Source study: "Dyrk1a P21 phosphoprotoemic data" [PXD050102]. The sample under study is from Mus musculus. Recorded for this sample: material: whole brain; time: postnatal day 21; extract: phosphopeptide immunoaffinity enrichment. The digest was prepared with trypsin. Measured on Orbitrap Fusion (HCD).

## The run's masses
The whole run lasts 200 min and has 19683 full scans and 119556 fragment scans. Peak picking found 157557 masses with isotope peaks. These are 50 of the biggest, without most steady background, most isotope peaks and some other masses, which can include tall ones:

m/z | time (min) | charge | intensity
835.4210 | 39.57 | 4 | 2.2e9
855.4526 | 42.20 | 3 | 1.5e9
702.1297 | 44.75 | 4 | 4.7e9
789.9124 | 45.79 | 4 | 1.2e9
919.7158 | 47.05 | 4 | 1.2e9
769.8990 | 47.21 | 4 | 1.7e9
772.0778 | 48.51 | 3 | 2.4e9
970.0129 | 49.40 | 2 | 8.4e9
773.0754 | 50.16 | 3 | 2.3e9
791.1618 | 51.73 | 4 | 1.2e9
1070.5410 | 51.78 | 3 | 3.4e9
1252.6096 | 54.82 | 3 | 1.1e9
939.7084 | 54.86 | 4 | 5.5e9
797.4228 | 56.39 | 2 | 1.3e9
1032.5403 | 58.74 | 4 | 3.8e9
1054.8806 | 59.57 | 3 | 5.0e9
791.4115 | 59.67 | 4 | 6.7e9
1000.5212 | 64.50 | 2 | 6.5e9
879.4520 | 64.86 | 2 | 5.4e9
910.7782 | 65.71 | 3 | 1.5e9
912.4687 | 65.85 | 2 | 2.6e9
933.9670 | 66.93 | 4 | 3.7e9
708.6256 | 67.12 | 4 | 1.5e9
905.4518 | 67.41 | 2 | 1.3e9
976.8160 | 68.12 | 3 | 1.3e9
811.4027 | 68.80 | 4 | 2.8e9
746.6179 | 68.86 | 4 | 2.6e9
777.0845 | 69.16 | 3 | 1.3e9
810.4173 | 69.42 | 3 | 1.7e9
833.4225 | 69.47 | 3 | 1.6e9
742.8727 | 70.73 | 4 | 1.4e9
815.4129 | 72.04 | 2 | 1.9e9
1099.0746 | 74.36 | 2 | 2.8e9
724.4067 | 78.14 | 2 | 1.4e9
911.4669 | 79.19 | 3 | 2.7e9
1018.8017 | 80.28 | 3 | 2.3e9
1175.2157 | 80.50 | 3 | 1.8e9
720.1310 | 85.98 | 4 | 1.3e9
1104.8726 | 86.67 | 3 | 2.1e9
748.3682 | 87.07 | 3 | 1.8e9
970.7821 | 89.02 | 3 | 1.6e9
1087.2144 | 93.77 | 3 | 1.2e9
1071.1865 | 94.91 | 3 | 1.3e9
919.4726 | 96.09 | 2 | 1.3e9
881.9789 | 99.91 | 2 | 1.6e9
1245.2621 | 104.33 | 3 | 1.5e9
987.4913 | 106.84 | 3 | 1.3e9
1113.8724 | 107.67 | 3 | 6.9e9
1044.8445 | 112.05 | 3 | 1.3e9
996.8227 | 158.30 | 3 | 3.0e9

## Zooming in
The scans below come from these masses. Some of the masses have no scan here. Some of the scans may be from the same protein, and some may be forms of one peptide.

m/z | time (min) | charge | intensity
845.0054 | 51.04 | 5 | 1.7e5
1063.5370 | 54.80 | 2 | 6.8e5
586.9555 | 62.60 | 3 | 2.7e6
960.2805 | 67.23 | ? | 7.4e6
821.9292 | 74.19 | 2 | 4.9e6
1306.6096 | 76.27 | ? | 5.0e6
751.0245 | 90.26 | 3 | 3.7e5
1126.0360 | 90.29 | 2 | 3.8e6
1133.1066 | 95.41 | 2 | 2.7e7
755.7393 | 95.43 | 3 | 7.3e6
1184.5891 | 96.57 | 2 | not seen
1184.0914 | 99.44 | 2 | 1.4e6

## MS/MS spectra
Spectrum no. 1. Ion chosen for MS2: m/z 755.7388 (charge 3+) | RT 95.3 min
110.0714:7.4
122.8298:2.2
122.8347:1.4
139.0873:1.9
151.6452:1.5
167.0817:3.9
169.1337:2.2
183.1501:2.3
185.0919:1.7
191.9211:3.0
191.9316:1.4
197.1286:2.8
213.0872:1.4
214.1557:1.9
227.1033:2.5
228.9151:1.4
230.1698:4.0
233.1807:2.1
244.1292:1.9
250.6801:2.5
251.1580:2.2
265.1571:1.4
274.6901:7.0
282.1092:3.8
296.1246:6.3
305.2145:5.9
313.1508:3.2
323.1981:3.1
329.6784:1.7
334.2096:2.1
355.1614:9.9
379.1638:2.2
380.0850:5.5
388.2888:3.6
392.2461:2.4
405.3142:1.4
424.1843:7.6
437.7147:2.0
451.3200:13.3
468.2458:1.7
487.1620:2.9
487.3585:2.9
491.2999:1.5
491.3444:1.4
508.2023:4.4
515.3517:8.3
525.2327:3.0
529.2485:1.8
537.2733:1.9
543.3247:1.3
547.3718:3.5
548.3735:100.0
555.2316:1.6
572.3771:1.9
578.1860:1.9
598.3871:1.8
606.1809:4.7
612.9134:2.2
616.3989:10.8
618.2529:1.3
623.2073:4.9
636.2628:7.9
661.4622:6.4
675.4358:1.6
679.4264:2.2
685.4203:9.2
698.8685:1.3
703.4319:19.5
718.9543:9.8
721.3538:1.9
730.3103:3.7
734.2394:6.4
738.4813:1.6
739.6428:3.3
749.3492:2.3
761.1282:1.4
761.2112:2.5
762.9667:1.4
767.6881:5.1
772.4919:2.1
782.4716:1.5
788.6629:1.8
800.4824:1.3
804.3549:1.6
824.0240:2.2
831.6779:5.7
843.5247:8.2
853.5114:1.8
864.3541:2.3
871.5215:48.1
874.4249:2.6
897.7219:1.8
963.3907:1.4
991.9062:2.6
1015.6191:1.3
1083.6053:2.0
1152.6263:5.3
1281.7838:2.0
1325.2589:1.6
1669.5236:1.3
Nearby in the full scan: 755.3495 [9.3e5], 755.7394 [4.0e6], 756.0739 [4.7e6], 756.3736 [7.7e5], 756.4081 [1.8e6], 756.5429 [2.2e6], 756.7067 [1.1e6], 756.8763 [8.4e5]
Sequences that fit: {"(+304.21)-PLTSPAPDS(+79.97)PEQIPK(+304.21)": "99%"}
Protein: Rho family-interacting cell polarization regulator 1 (Ripor1, Q68FE6)
Fragment ions:
- int SP-H2O, 167.0817
- int SP, 185.0919
- int PD, 213.0872
- int PE, 227.1033
- y2++, 274.6901
- whole tag, 305.2145
- int PEQ, 355.1614
- int PDS(+79.97), 380.0850
- y1, 451.3200
- int PEQI, 468.2458
- a2, 487.3585
- b2, 515.3517
- y2, 548.3735
- b3-H2O, 598.3871
- int PDS(+79.97)PE, 606.1809
- b3, 616.3989
- y3, 661.4622
- a4, 675.4358
- b4-H2O, 685.4203
- b4, 703.4319
- int PDS(+79.97)PEQ, 734.2394
- y4-NH3, 772.4919
- b5-H2O, 782.4716
- b5, 800.4824
- a6, 843.5247
- b6-H2O, 853.5114
- b6, 871.5215
- y6, 1015.6191
- b8, 1083.6053
- b9-H3PO4, 1152.6263

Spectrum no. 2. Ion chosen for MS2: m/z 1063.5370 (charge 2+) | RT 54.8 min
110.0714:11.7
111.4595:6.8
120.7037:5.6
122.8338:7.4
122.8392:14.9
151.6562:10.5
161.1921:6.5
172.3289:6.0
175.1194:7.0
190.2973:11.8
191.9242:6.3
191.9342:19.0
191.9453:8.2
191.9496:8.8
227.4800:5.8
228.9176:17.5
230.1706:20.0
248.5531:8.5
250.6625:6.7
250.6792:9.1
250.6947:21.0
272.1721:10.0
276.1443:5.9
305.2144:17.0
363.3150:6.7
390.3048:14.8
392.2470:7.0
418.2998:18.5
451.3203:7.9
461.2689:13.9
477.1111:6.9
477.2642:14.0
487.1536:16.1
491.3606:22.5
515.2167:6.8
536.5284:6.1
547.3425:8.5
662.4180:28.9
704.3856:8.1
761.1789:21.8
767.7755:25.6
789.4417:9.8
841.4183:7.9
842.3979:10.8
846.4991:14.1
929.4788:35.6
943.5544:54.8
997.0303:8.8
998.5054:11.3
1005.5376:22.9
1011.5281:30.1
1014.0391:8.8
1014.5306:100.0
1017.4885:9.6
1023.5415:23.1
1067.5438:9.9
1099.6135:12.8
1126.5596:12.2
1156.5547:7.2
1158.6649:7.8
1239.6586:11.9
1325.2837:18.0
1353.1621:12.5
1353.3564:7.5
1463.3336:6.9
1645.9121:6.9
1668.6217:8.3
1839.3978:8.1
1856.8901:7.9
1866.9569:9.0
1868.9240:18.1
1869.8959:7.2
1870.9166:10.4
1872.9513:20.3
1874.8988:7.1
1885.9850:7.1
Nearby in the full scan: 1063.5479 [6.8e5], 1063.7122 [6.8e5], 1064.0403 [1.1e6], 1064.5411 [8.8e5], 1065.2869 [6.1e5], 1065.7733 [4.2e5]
Sequences that fit: unidentified

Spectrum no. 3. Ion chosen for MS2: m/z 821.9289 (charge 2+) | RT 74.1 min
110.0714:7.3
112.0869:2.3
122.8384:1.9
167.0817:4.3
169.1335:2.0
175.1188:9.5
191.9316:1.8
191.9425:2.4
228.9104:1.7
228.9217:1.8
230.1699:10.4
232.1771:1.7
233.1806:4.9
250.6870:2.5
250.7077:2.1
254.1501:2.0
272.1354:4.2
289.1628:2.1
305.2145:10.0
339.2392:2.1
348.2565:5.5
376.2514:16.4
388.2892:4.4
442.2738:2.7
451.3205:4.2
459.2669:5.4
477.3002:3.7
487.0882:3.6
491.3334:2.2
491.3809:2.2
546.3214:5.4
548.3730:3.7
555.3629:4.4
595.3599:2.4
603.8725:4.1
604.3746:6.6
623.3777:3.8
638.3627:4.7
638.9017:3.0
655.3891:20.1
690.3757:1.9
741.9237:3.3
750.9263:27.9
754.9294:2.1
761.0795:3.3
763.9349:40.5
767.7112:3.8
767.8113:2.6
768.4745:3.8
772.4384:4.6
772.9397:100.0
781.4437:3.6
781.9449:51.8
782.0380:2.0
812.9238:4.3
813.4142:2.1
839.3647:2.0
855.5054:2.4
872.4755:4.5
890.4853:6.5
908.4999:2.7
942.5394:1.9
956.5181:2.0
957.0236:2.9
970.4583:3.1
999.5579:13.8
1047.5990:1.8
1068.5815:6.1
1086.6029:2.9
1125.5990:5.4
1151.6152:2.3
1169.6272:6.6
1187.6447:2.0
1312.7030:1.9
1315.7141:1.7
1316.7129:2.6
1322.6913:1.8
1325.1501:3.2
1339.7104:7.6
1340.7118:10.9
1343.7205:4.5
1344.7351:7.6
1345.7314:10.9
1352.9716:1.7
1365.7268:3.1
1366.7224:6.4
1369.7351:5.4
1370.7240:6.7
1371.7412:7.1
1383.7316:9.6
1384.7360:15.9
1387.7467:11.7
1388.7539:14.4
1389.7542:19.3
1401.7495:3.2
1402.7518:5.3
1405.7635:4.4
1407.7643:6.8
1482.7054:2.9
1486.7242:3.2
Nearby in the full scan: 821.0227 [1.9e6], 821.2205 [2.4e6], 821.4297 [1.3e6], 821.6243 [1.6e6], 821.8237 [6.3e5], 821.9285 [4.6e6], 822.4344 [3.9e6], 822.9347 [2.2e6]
Sequences that fit: {"(+304.21)-ATS(+79.97)GSSLPVGINR": "99%"}
Protein: CRK SH3-binding GNRP (Rapgef1, Q3UHC1)
Fragment ions:
- imm(R-NH3), 112.0869
- y1, 175.1188
- int PVG, 254.1501
- y2-NH3, 272.1354
- y2, 289.1628
- whole tag, 305.2145
- a1, 348.2565
- b1, 376.2514
- y4, 459.2669
- b2, 477.3002
- b3-H3PO4, 546.3214
- y6-NH3, 638.3627
- y6, 655.3891
- b5-H3PO4, 690.3757
- y7, 768.4745
- prec-H3PO4++, 772.9397
- prec-H2O++, 812.9238
- prec-NH3++, 813.4142
- y8, 855.5054
- b7-H3PO4, 890.4853
- y9, 942.5394
- b7-H2O, 970.4583
- y10, 999.5579
- y11-H3PO4, 1068.5815
- b9-H3PO4, 1086.6029
- y12-H3PO4, 1169.6272

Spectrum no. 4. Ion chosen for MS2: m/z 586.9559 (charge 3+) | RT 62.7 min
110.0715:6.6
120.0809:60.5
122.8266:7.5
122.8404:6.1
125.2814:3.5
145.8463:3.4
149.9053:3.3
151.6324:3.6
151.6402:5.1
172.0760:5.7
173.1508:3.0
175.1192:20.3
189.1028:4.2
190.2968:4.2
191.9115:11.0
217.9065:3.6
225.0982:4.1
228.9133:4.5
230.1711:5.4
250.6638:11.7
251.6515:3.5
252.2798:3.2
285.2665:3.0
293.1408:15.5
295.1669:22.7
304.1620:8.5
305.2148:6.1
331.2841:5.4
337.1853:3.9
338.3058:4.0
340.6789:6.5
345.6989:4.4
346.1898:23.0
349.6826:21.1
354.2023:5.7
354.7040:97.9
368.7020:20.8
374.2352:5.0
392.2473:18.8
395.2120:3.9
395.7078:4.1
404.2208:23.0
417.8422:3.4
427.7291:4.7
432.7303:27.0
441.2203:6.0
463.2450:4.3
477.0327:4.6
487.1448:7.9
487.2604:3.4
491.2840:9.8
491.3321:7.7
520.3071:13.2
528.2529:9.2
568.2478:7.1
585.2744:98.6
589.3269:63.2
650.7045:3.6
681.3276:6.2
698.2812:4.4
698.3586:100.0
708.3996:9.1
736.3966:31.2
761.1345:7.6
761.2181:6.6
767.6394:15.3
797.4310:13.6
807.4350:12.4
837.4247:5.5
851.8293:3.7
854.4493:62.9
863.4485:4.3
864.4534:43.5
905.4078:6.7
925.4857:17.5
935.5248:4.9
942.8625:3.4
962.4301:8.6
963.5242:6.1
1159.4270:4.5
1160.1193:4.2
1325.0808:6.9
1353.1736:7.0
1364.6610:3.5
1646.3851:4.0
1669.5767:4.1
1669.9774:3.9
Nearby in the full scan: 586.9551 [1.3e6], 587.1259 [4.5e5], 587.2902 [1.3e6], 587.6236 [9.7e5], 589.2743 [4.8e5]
Sequences that fit: {"(+304.21)-SQS(+79.97)FAGVLGSHER": "98%"}
Protein: Rho family-interacting cell polarization regulator 1 (Ripor1, Q68FE6)
Fragment ions:
- imm(H), 110.0715
- imm(F), 120.0809
- y1, 175.1192
- int SH, 225.0982
- y5++, 293.1408
- y2, 304.1620
- whole tag, 305.2148
- y6-H2O++, 340.6789
- y6++, 349.6826
- b1, 392.2473
- y8++, 427.7291
- y3, 441.2203
- y9++, 463.2450
- b2, 520.3071
- y4, 528.2529
- y5-NH3, 568.2478
- y5, 585.2744
- b3-H3PO4, 589.3269
- y6-NH3, 681.3276
- y6, 698.3586
- b4-H3PO4, 736.3966
- y7, 797.4310
- b5-H3PO4, 807.4350
- y8-NH3, 837.4247
- y8, 854.4493
- b6-H3PO4, 864.4534
- b5, 905.4078
- y9, 925.4857
- b6, 962.4301
- b7-H3PO4, 963.5242

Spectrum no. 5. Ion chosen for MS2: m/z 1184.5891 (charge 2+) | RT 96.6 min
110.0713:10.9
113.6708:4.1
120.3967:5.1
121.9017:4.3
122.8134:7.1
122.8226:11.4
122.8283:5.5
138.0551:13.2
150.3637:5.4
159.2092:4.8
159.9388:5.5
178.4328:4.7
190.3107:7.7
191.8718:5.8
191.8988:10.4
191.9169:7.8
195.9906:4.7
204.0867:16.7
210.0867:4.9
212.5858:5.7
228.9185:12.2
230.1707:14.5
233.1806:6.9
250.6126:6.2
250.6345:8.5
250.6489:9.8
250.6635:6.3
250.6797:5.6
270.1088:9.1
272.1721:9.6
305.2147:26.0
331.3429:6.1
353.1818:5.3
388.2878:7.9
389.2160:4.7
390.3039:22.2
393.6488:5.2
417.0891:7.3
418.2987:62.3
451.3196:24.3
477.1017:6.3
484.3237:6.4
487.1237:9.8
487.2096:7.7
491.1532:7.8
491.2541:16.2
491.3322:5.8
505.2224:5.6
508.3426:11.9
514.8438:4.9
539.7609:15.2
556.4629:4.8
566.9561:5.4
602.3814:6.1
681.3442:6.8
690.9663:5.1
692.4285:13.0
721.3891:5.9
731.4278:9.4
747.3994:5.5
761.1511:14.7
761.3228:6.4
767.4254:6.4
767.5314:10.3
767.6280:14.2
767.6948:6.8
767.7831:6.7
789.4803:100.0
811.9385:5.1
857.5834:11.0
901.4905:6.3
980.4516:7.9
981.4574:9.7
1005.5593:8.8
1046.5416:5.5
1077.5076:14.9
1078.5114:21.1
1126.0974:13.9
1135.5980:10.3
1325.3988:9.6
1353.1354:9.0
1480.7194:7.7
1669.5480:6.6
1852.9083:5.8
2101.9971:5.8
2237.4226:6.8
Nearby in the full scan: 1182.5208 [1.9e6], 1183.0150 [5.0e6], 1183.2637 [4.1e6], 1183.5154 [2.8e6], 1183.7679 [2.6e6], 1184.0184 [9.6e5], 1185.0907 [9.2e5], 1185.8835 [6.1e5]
Sequences that fit: {"(+304.21)-LPSET(+79.97)SFTDSEPPSGK(+304.21) selected as M+1": "50%", "(+304.21)-LPSETS(+79.97)FTDSEPPSGK(+304.21) selected as M+1": "35%", "(+304.21)-LPSETSFT(+79.97)DSEPPSGK(+304.21) selected as M+1": "10%"}
Protein: CRK SH3-binding GNRP (Rapgef1, Q3UHC1)
Fragment ions (first sequence):
- whole tag, 305.2147
- a1, 390.3039
- b1, 418.2987
- y1, 451.3196
- y2, 508.3426
- b3, 602.3814
- y4, 692.4285
- b4, 731.4278
- y5, 789.4803
- b6-H3PO4, 901.4905
- b6-H2O, 981.4574
- y7, 1005.5593
- b11-H3PO4, 1480.7194

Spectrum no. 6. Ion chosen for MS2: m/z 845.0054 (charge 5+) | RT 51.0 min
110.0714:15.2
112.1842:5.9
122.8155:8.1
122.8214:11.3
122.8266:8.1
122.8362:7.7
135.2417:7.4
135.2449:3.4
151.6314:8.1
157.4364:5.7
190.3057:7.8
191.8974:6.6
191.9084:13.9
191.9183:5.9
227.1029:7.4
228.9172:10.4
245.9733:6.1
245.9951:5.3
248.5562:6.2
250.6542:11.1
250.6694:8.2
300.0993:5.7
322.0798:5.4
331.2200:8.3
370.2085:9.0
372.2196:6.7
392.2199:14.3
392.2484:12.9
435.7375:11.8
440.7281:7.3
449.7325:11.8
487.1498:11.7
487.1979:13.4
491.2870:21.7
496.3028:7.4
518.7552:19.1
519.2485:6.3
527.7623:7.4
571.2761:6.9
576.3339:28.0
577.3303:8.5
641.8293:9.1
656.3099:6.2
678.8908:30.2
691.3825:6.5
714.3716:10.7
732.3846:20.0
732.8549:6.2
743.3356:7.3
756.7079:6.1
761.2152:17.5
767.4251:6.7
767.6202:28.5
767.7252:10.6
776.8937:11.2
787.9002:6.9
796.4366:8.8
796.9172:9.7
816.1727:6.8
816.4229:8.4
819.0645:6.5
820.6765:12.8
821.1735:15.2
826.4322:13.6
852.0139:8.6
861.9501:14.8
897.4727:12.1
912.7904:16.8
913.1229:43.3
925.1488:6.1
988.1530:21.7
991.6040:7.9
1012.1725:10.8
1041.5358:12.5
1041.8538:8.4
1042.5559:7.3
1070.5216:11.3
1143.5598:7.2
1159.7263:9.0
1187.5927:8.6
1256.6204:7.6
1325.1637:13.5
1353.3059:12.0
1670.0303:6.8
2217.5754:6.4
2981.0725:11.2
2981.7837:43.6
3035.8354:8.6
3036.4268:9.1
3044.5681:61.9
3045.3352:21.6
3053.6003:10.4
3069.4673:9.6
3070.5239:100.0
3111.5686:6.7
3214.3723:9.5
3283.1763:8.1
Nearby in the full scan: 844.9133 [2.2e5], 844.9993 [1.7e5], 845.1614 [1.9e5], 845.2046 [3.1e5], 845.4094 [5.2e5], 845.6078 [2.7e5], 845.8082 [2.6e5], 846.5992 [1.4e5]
Sequences that fit: {"(+304.21)-SPSSS(+79.97)PSSSAPEPQHSEHNLAAVAQAPVPEATGGAGDRR": "40%", "(+304.21)-SPSS(+79.97)SPSSSAPEPQHSEHNLAAVAQAPVPEATGGAGDRR": "40%"}
Protein: Rho family-interacting cell polarization regulator 1 (Ripor1, Q68FE6), if the peptide is right
Fragment ions (first sequence):
- imm(H), 110.0714
- y2, 331.2200
- b1, 392.2484
- b3, 576.3339
- y13++, 641.8293
- b5-H3PO4, 732.3846
- y15-NH3++, 732.8549
- y16++, 776.8937
- y17++, 826.4322
- y18++, 861.9501
- y19++, 897.4727
- y27+++, 912.7904
- y27+++ M+1, 913.1229
- y29+++, 988.1530
- y24++, 1187.5927
- b27, 3036.4268

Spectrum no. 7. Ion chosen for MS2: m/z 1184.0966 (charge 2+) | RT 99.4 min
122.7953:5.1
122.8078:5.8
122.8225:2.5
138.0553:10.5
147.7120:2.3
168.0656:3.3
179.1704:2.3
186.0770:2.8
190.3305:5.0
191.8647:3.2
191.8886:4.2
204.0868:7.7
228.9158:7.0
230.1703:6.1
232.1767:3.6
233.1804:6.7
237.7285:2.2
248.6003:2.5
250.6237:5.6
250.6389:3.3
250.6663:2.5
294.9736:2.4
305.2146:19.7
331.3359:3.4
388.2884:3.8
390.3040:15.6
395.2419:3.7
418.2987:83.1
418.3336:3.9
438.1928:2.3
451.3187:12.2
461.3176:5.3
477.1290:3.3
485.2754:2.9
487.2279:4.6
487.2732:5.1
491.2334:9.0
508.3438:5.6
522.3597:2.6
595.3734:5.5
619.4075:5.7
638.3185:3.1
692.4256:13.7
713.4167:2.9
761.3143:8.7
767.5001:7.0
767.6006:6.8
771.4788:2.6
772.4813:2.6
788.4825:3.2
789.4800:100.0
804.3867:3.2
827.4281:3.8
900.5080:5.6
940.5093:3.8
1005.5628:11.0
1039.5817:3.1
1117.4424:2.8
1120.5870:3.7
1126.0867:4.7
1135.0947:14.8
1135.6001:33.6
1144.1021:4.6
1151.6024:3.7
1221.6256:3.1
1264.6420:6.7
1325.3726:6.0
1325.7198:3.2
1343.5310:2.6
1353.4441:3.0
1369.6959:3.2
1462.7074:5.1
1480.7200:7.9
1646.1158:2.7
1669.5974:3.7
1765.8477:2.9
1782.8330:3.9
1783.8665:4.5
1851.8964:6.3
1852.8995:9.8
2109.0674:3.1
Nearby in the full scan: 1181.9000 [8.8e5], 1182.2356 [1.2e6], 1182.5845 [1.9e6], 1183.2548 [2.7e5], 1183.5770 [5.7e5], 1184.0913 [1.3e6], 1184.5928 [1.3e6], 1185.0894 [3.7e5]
Sequences that fit: {"(+304.21)-LPS(+79.97)ETSFTDSEPPSGK(+304.21)": "35%", "(+304.21)-LPSET(+79.97)SFTDSEPPSGK(+304.21)": "30%", "(+304.21)-LPSETS(+79.97)FTDSEPPSGK(+304.21)": "25%"}
Protein: CRK SH3-binding GNRP (Rapgef1, Q3UHC1)
Fragment ions (first sequence):
- whole tag, 305.2146
- a1, 390.3040
- b1, 418.2987
- y1, 451.3187
- y2, 508.3438
- y3, 595.3734
- y4, 692.4256
- b4-H3PO4, 713.4167
- y5-H2O, 771.4788
- y5, 789.4800
- y6-H2O, 900.5080
- y7, 1005.5628
- y8, 1120.5870
- prec-H3PO4++, 1135.0947
- prec-H3PO4++ M+1, 1135.6001
- y9, 1221.6256
- b9-H3PO4, 1264.6420
- b11-H3PO4, 1480.7200
- y15-H3PO4, 1851.8964
- y15-H3PO4 M+1, 1852.8995

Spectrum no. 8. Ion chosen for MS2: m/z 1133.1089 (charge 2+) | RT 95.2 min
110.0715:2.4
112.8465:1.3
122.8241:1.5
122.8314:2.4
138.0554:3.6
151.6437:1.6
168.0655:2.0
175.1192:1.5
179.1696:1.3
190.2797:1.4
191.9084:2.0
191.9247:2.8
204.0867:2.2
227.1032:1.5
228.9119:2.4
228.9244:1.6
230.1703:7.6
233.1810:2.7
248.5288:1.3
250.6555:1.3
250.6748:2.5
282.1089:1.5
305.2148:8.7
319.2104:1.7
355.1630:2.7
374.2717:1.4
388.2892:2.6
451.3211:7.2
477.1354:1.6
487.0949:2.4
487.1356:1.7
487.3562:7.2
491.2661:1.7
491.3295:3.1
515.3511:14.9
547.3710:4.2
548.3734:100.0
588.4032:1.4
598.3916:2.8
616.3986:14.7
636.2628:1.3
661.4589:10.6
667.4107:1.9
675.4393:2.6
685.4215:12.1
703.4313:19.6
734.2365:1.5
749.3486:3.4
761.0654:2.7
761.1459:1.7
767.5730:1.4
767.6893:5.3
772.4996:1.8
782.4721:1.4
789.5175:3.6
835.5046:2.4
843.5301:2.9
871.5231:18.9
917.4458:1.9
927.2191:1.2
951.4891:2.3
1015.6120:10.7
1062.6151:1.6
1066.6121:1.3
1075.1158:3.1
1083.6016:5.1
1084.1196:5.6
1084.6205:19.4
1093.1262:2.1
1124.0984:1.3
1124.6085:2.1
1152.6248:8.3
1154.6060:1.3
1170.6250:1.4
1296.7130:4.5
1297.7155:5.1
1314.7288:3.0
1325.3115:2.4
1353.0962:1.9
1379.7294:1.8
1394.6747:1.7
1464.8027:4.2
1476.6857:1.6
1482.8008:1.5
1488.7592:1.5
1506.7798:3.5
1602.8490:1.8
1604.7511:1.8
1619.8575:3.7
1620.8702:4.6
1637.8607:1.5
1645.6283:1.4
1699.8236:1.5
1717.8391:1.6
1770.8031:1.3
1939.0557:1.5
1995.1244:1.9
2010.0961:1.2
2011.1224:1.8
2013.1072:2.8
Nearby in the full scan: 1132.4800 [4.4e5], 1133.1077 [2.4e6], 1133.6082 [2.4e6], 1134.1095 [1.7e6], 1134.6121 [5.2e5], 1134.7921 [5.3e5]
Same neutral mass as scan 1, at another charge and at about the same time. Recurring here: that scan's b3, b4, b6, b8, y1, y2, y3 and y6.
Sequences that fit: {"(+304.21)-PLTSPAPDS(+79.97)PEQIPK(+304.21)": "99%"}
Protein: Rho family-interacting cell polarization regulator 1 (Ripor1, Q68FE6)
Fragment ions:
- int PE, 227.1032
- whole tag, 305.2148
- int PEQ, 355.1630
- a1, 374.2717
- y1, 451.3211
- int PDS(+79.97)P, 477.1354
- a2, 487.3562
- b2, 515.3511
- y2, 548.3734
- a3, 588.4032
- b3-H2O, 598.3916
- b3, 616.3986
- y3, 661.4589
- a4, 675.4393
- b4-H2O, 685.4215
- b4, 703.4313
- int PDS(+79.97)PEQ, 734.2365
- b5-H2O, 782.4721
- y4, 789.5175
- a6, 843.5301
- b6, 871.5231
- y6, 1015.6120
- b8, 1083.6016
- prec-H3PO4++, 1084.1196
- prec-H2O++, 1124.0984
- prec-H2O++ M+1, 1124.6085
- b9-H3PO4, 1152.6248
- y9-H3PO4, 1296.7130
- y9-H3PO4 M+1, 1297.7155
- y11-H3PO4, 1464.8027
- b11, 1476.6857
- b12-H3PO4, 1506.7798
- b12, 1604.7511
- b13-H3PO4, 1619.8575
- b13-H3PO4 M+1, 1620.8702
- b13-H2O, 1699.8236
- b13, 1717.8391

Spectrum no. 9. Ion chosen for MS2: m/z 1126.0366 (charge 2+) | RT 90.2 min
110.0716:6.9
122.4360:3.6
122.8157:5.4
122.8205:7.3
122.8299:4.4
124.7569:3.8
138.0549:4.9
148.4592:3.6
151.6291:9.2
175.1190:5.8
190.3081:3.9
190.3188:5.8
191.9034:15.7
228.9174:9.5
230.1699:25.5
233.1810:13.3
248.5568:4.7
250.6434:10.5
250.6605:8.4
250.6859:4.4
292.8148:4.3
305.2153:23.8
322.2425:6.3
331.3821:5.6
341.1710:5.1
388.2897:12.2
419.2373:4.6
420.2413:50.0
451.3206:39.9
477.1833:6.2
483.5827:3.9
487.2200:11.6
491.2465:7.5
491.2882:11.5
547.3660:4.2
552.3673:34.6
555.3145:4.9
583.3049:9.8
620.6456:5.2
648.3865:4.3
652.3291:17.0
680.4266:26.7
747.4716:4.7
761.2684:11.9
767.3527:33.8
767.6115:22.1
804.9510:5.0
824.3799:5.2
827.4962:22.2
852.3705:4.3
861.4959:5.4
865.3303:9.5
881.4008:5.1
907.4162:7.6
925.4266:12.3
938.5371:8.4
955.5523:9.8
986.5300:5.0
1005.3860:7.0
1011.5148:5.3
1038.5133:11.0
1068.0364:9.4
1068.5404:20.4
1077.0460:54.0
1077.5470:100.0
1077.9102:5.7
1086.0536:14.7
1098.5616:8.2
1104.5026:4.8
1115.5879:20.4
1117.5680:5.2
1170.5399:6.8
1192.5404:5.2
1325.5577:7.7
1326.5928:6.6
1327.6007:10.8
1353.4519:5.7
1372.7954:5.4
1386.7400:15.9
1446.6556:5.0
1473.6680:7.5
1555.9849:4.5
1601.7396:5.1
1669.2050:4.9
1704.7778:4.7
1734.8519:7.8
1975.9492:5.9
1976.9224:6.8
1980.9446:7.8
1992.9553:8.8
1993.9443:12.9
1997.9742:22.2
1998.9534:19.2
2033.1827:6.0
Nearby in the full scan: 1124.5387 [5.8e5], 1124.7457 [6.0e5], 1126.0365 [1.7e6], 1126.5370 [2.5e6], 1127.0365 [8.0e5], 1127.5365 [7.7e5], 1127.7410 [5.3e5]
Sequences that fit: {"(+304.21)-DYS(+79.97)DGTIC(+57.02)QFQTK(+304.21)": "99%"}
Protein: Golgin subfamily A member 7B (GOLGA7B, Q9D428)
Fragment ions:
- whole tag, 305.2153
- b1, 420.2413
- y1, 451.3206
- y2, 552.3673
- a2, 555.3145
- b2, 583.3049
- b3-H3PO4, 652.3291
- y3, 680.4266
- b4-H3PO4, 767.3527
- b5-H3PO4, 824.3799
- y4, 827.4962
- b4, 865.3303
- y12-H2O++, 907.4162
- b6-H3PO4, 925.4266
- y5, 955.5523
- b6-H2O, 1005.3860
- b7-H3PO4, 1038.5133
- prec-H3PO4++, 1077.0460
- prec-H3PO4++ M+1, 1077.5470
- y6-NH3, 1098.5616
- y6, 1115.5879
- b9-H3PO4, 1326.5928
- y9, 1386.7400
- b10-H3PO4, 1473.6680

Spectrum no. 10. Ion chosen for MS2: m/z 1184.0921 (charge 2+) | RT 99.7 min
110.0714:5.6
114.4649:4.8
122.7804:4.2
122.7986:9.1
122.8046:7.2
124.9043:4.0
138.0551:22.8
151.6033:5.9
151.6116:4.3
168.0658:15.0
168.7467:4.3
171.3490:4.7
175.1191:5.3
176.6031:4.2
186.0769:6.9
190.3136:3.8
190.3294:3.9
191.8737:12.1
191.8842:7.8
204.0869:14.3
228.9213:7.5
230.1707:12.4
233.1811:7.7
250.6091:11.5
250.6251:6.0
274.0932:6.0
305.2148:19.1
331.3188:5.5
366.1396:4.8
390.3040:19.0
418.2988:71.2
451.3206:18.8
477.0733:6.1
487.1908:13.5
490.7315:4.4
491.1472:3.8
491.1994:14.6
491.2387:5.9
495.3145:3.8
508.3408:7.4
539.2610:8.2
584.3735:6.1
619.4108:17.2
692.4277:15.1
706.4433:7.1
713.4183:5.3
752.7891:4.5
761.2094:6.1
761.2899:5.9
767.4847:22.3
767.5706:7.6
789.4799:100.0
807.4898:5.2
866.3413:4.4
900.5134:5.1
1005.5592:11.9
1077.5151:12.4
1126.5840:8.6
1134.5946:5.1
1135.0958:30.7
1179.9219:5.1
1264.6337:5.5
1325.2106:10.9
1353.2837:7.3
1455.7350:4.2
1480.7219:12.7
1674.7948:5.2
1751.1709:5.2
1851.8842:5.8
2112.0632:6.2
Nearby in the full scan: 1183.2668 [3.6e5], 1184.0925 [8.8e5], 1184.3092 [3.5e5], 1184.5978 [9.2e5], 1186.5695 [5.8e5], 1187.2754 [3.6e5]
Sequences that fit: {"(+304.21)-LPS(+79.97)ETSFTDSEPPSGK(+304.21)": "90%", "(+304.21)-LPSET(+79.97)SFTDSEPPSGK(+304.21)": "10%"}
Protein: CRK SH3-binding GNRP (Rapgef1, Q3UHC1)
Fragment ions (first sequence):
- whole tag, 305.2148
- a1, 390.3040
- b1, 418.2988
- y1, 451.3206
- y2, 508.3408
- b3-H3PO4, 584.3735
- y4, 692.4277
- b4-H3PO4, 713.4183
- y5, 789.4799
- y6-H2O, 900.5134
- y7, 1005.5592
- prec-H3PO4++, 1135.0958
- b9-H3PO4, 1264.6337
- y11, 1455.7350
- b11-H3PO4, 1480.7219
- y15-H3PO4, 1851.8842

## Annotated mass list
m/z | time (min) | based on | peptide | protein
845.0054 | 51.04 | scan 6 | (+304.21)-SPSSS(+79.97)PSSSAPEPQHSEHNLAAVAQAPVPEATGGAGDRR (only a guess) | Ripor1, if the peptide is right
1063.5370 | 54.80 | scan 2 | unknown | -
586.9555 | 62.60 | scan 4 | (+304.21)-SQS(+79.97)FAGVLGSHER | Ripor1
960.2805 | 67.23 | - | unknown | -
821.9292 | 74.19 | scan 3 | (+304.21)-ATS(+79.97)GSSLPVGINR | Rapgef1
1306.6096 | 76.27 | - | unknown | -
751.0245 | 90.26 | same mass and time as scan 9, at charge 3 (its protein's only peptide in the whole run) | (+304.21)-DYS(+79.97)DGTIC(+57.02)QFQTK(+304.21) | GOLGA7B (rests on one peptide)
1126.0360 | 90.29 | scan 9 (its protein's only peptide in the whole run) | (+304.21)-DYS(+79.97)DGTIC(+57.02)QFQTK(+304.21) | GOLGA7B (rests on one peptide)
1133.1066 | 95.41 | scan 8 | (+304.21)-PLTSPAPDS(+79.97)PEQIPK(+304.21) | Ripor1
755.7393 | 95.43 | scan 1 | (+304.21)-PLTSPAPDS(+79.97)PEQIPK(+304.21) | Ripor1
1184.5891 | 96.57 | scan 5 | (+304.21)-LPSET(+79.97)SFTDSEPPSGK(+304.21) selected as M+1 (site uncertain) | Rapgef1
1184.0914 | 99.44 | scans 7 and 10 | (+304.21)-LPS(+79.97)ETSFTDSEPPSGK(+304.21) (site uncertain) | Rapgef1

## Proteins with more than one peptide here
- Scans 1, 4 and 8: 2 peptides of Rho family-interacting cell polarization regulator 1 (Ripor1, Q68FE6). These scans cover residues 20-32 and 740-754 of its 1223 residues. Scan 6 may belong here too.
- Scans 3, 5, 7 and 10: 2 peptides of CRK SH3-binding GNRP (Rapgef1, Q3UHC1). These scans cover residues 324-336 and 757-772 of its 1224 residues.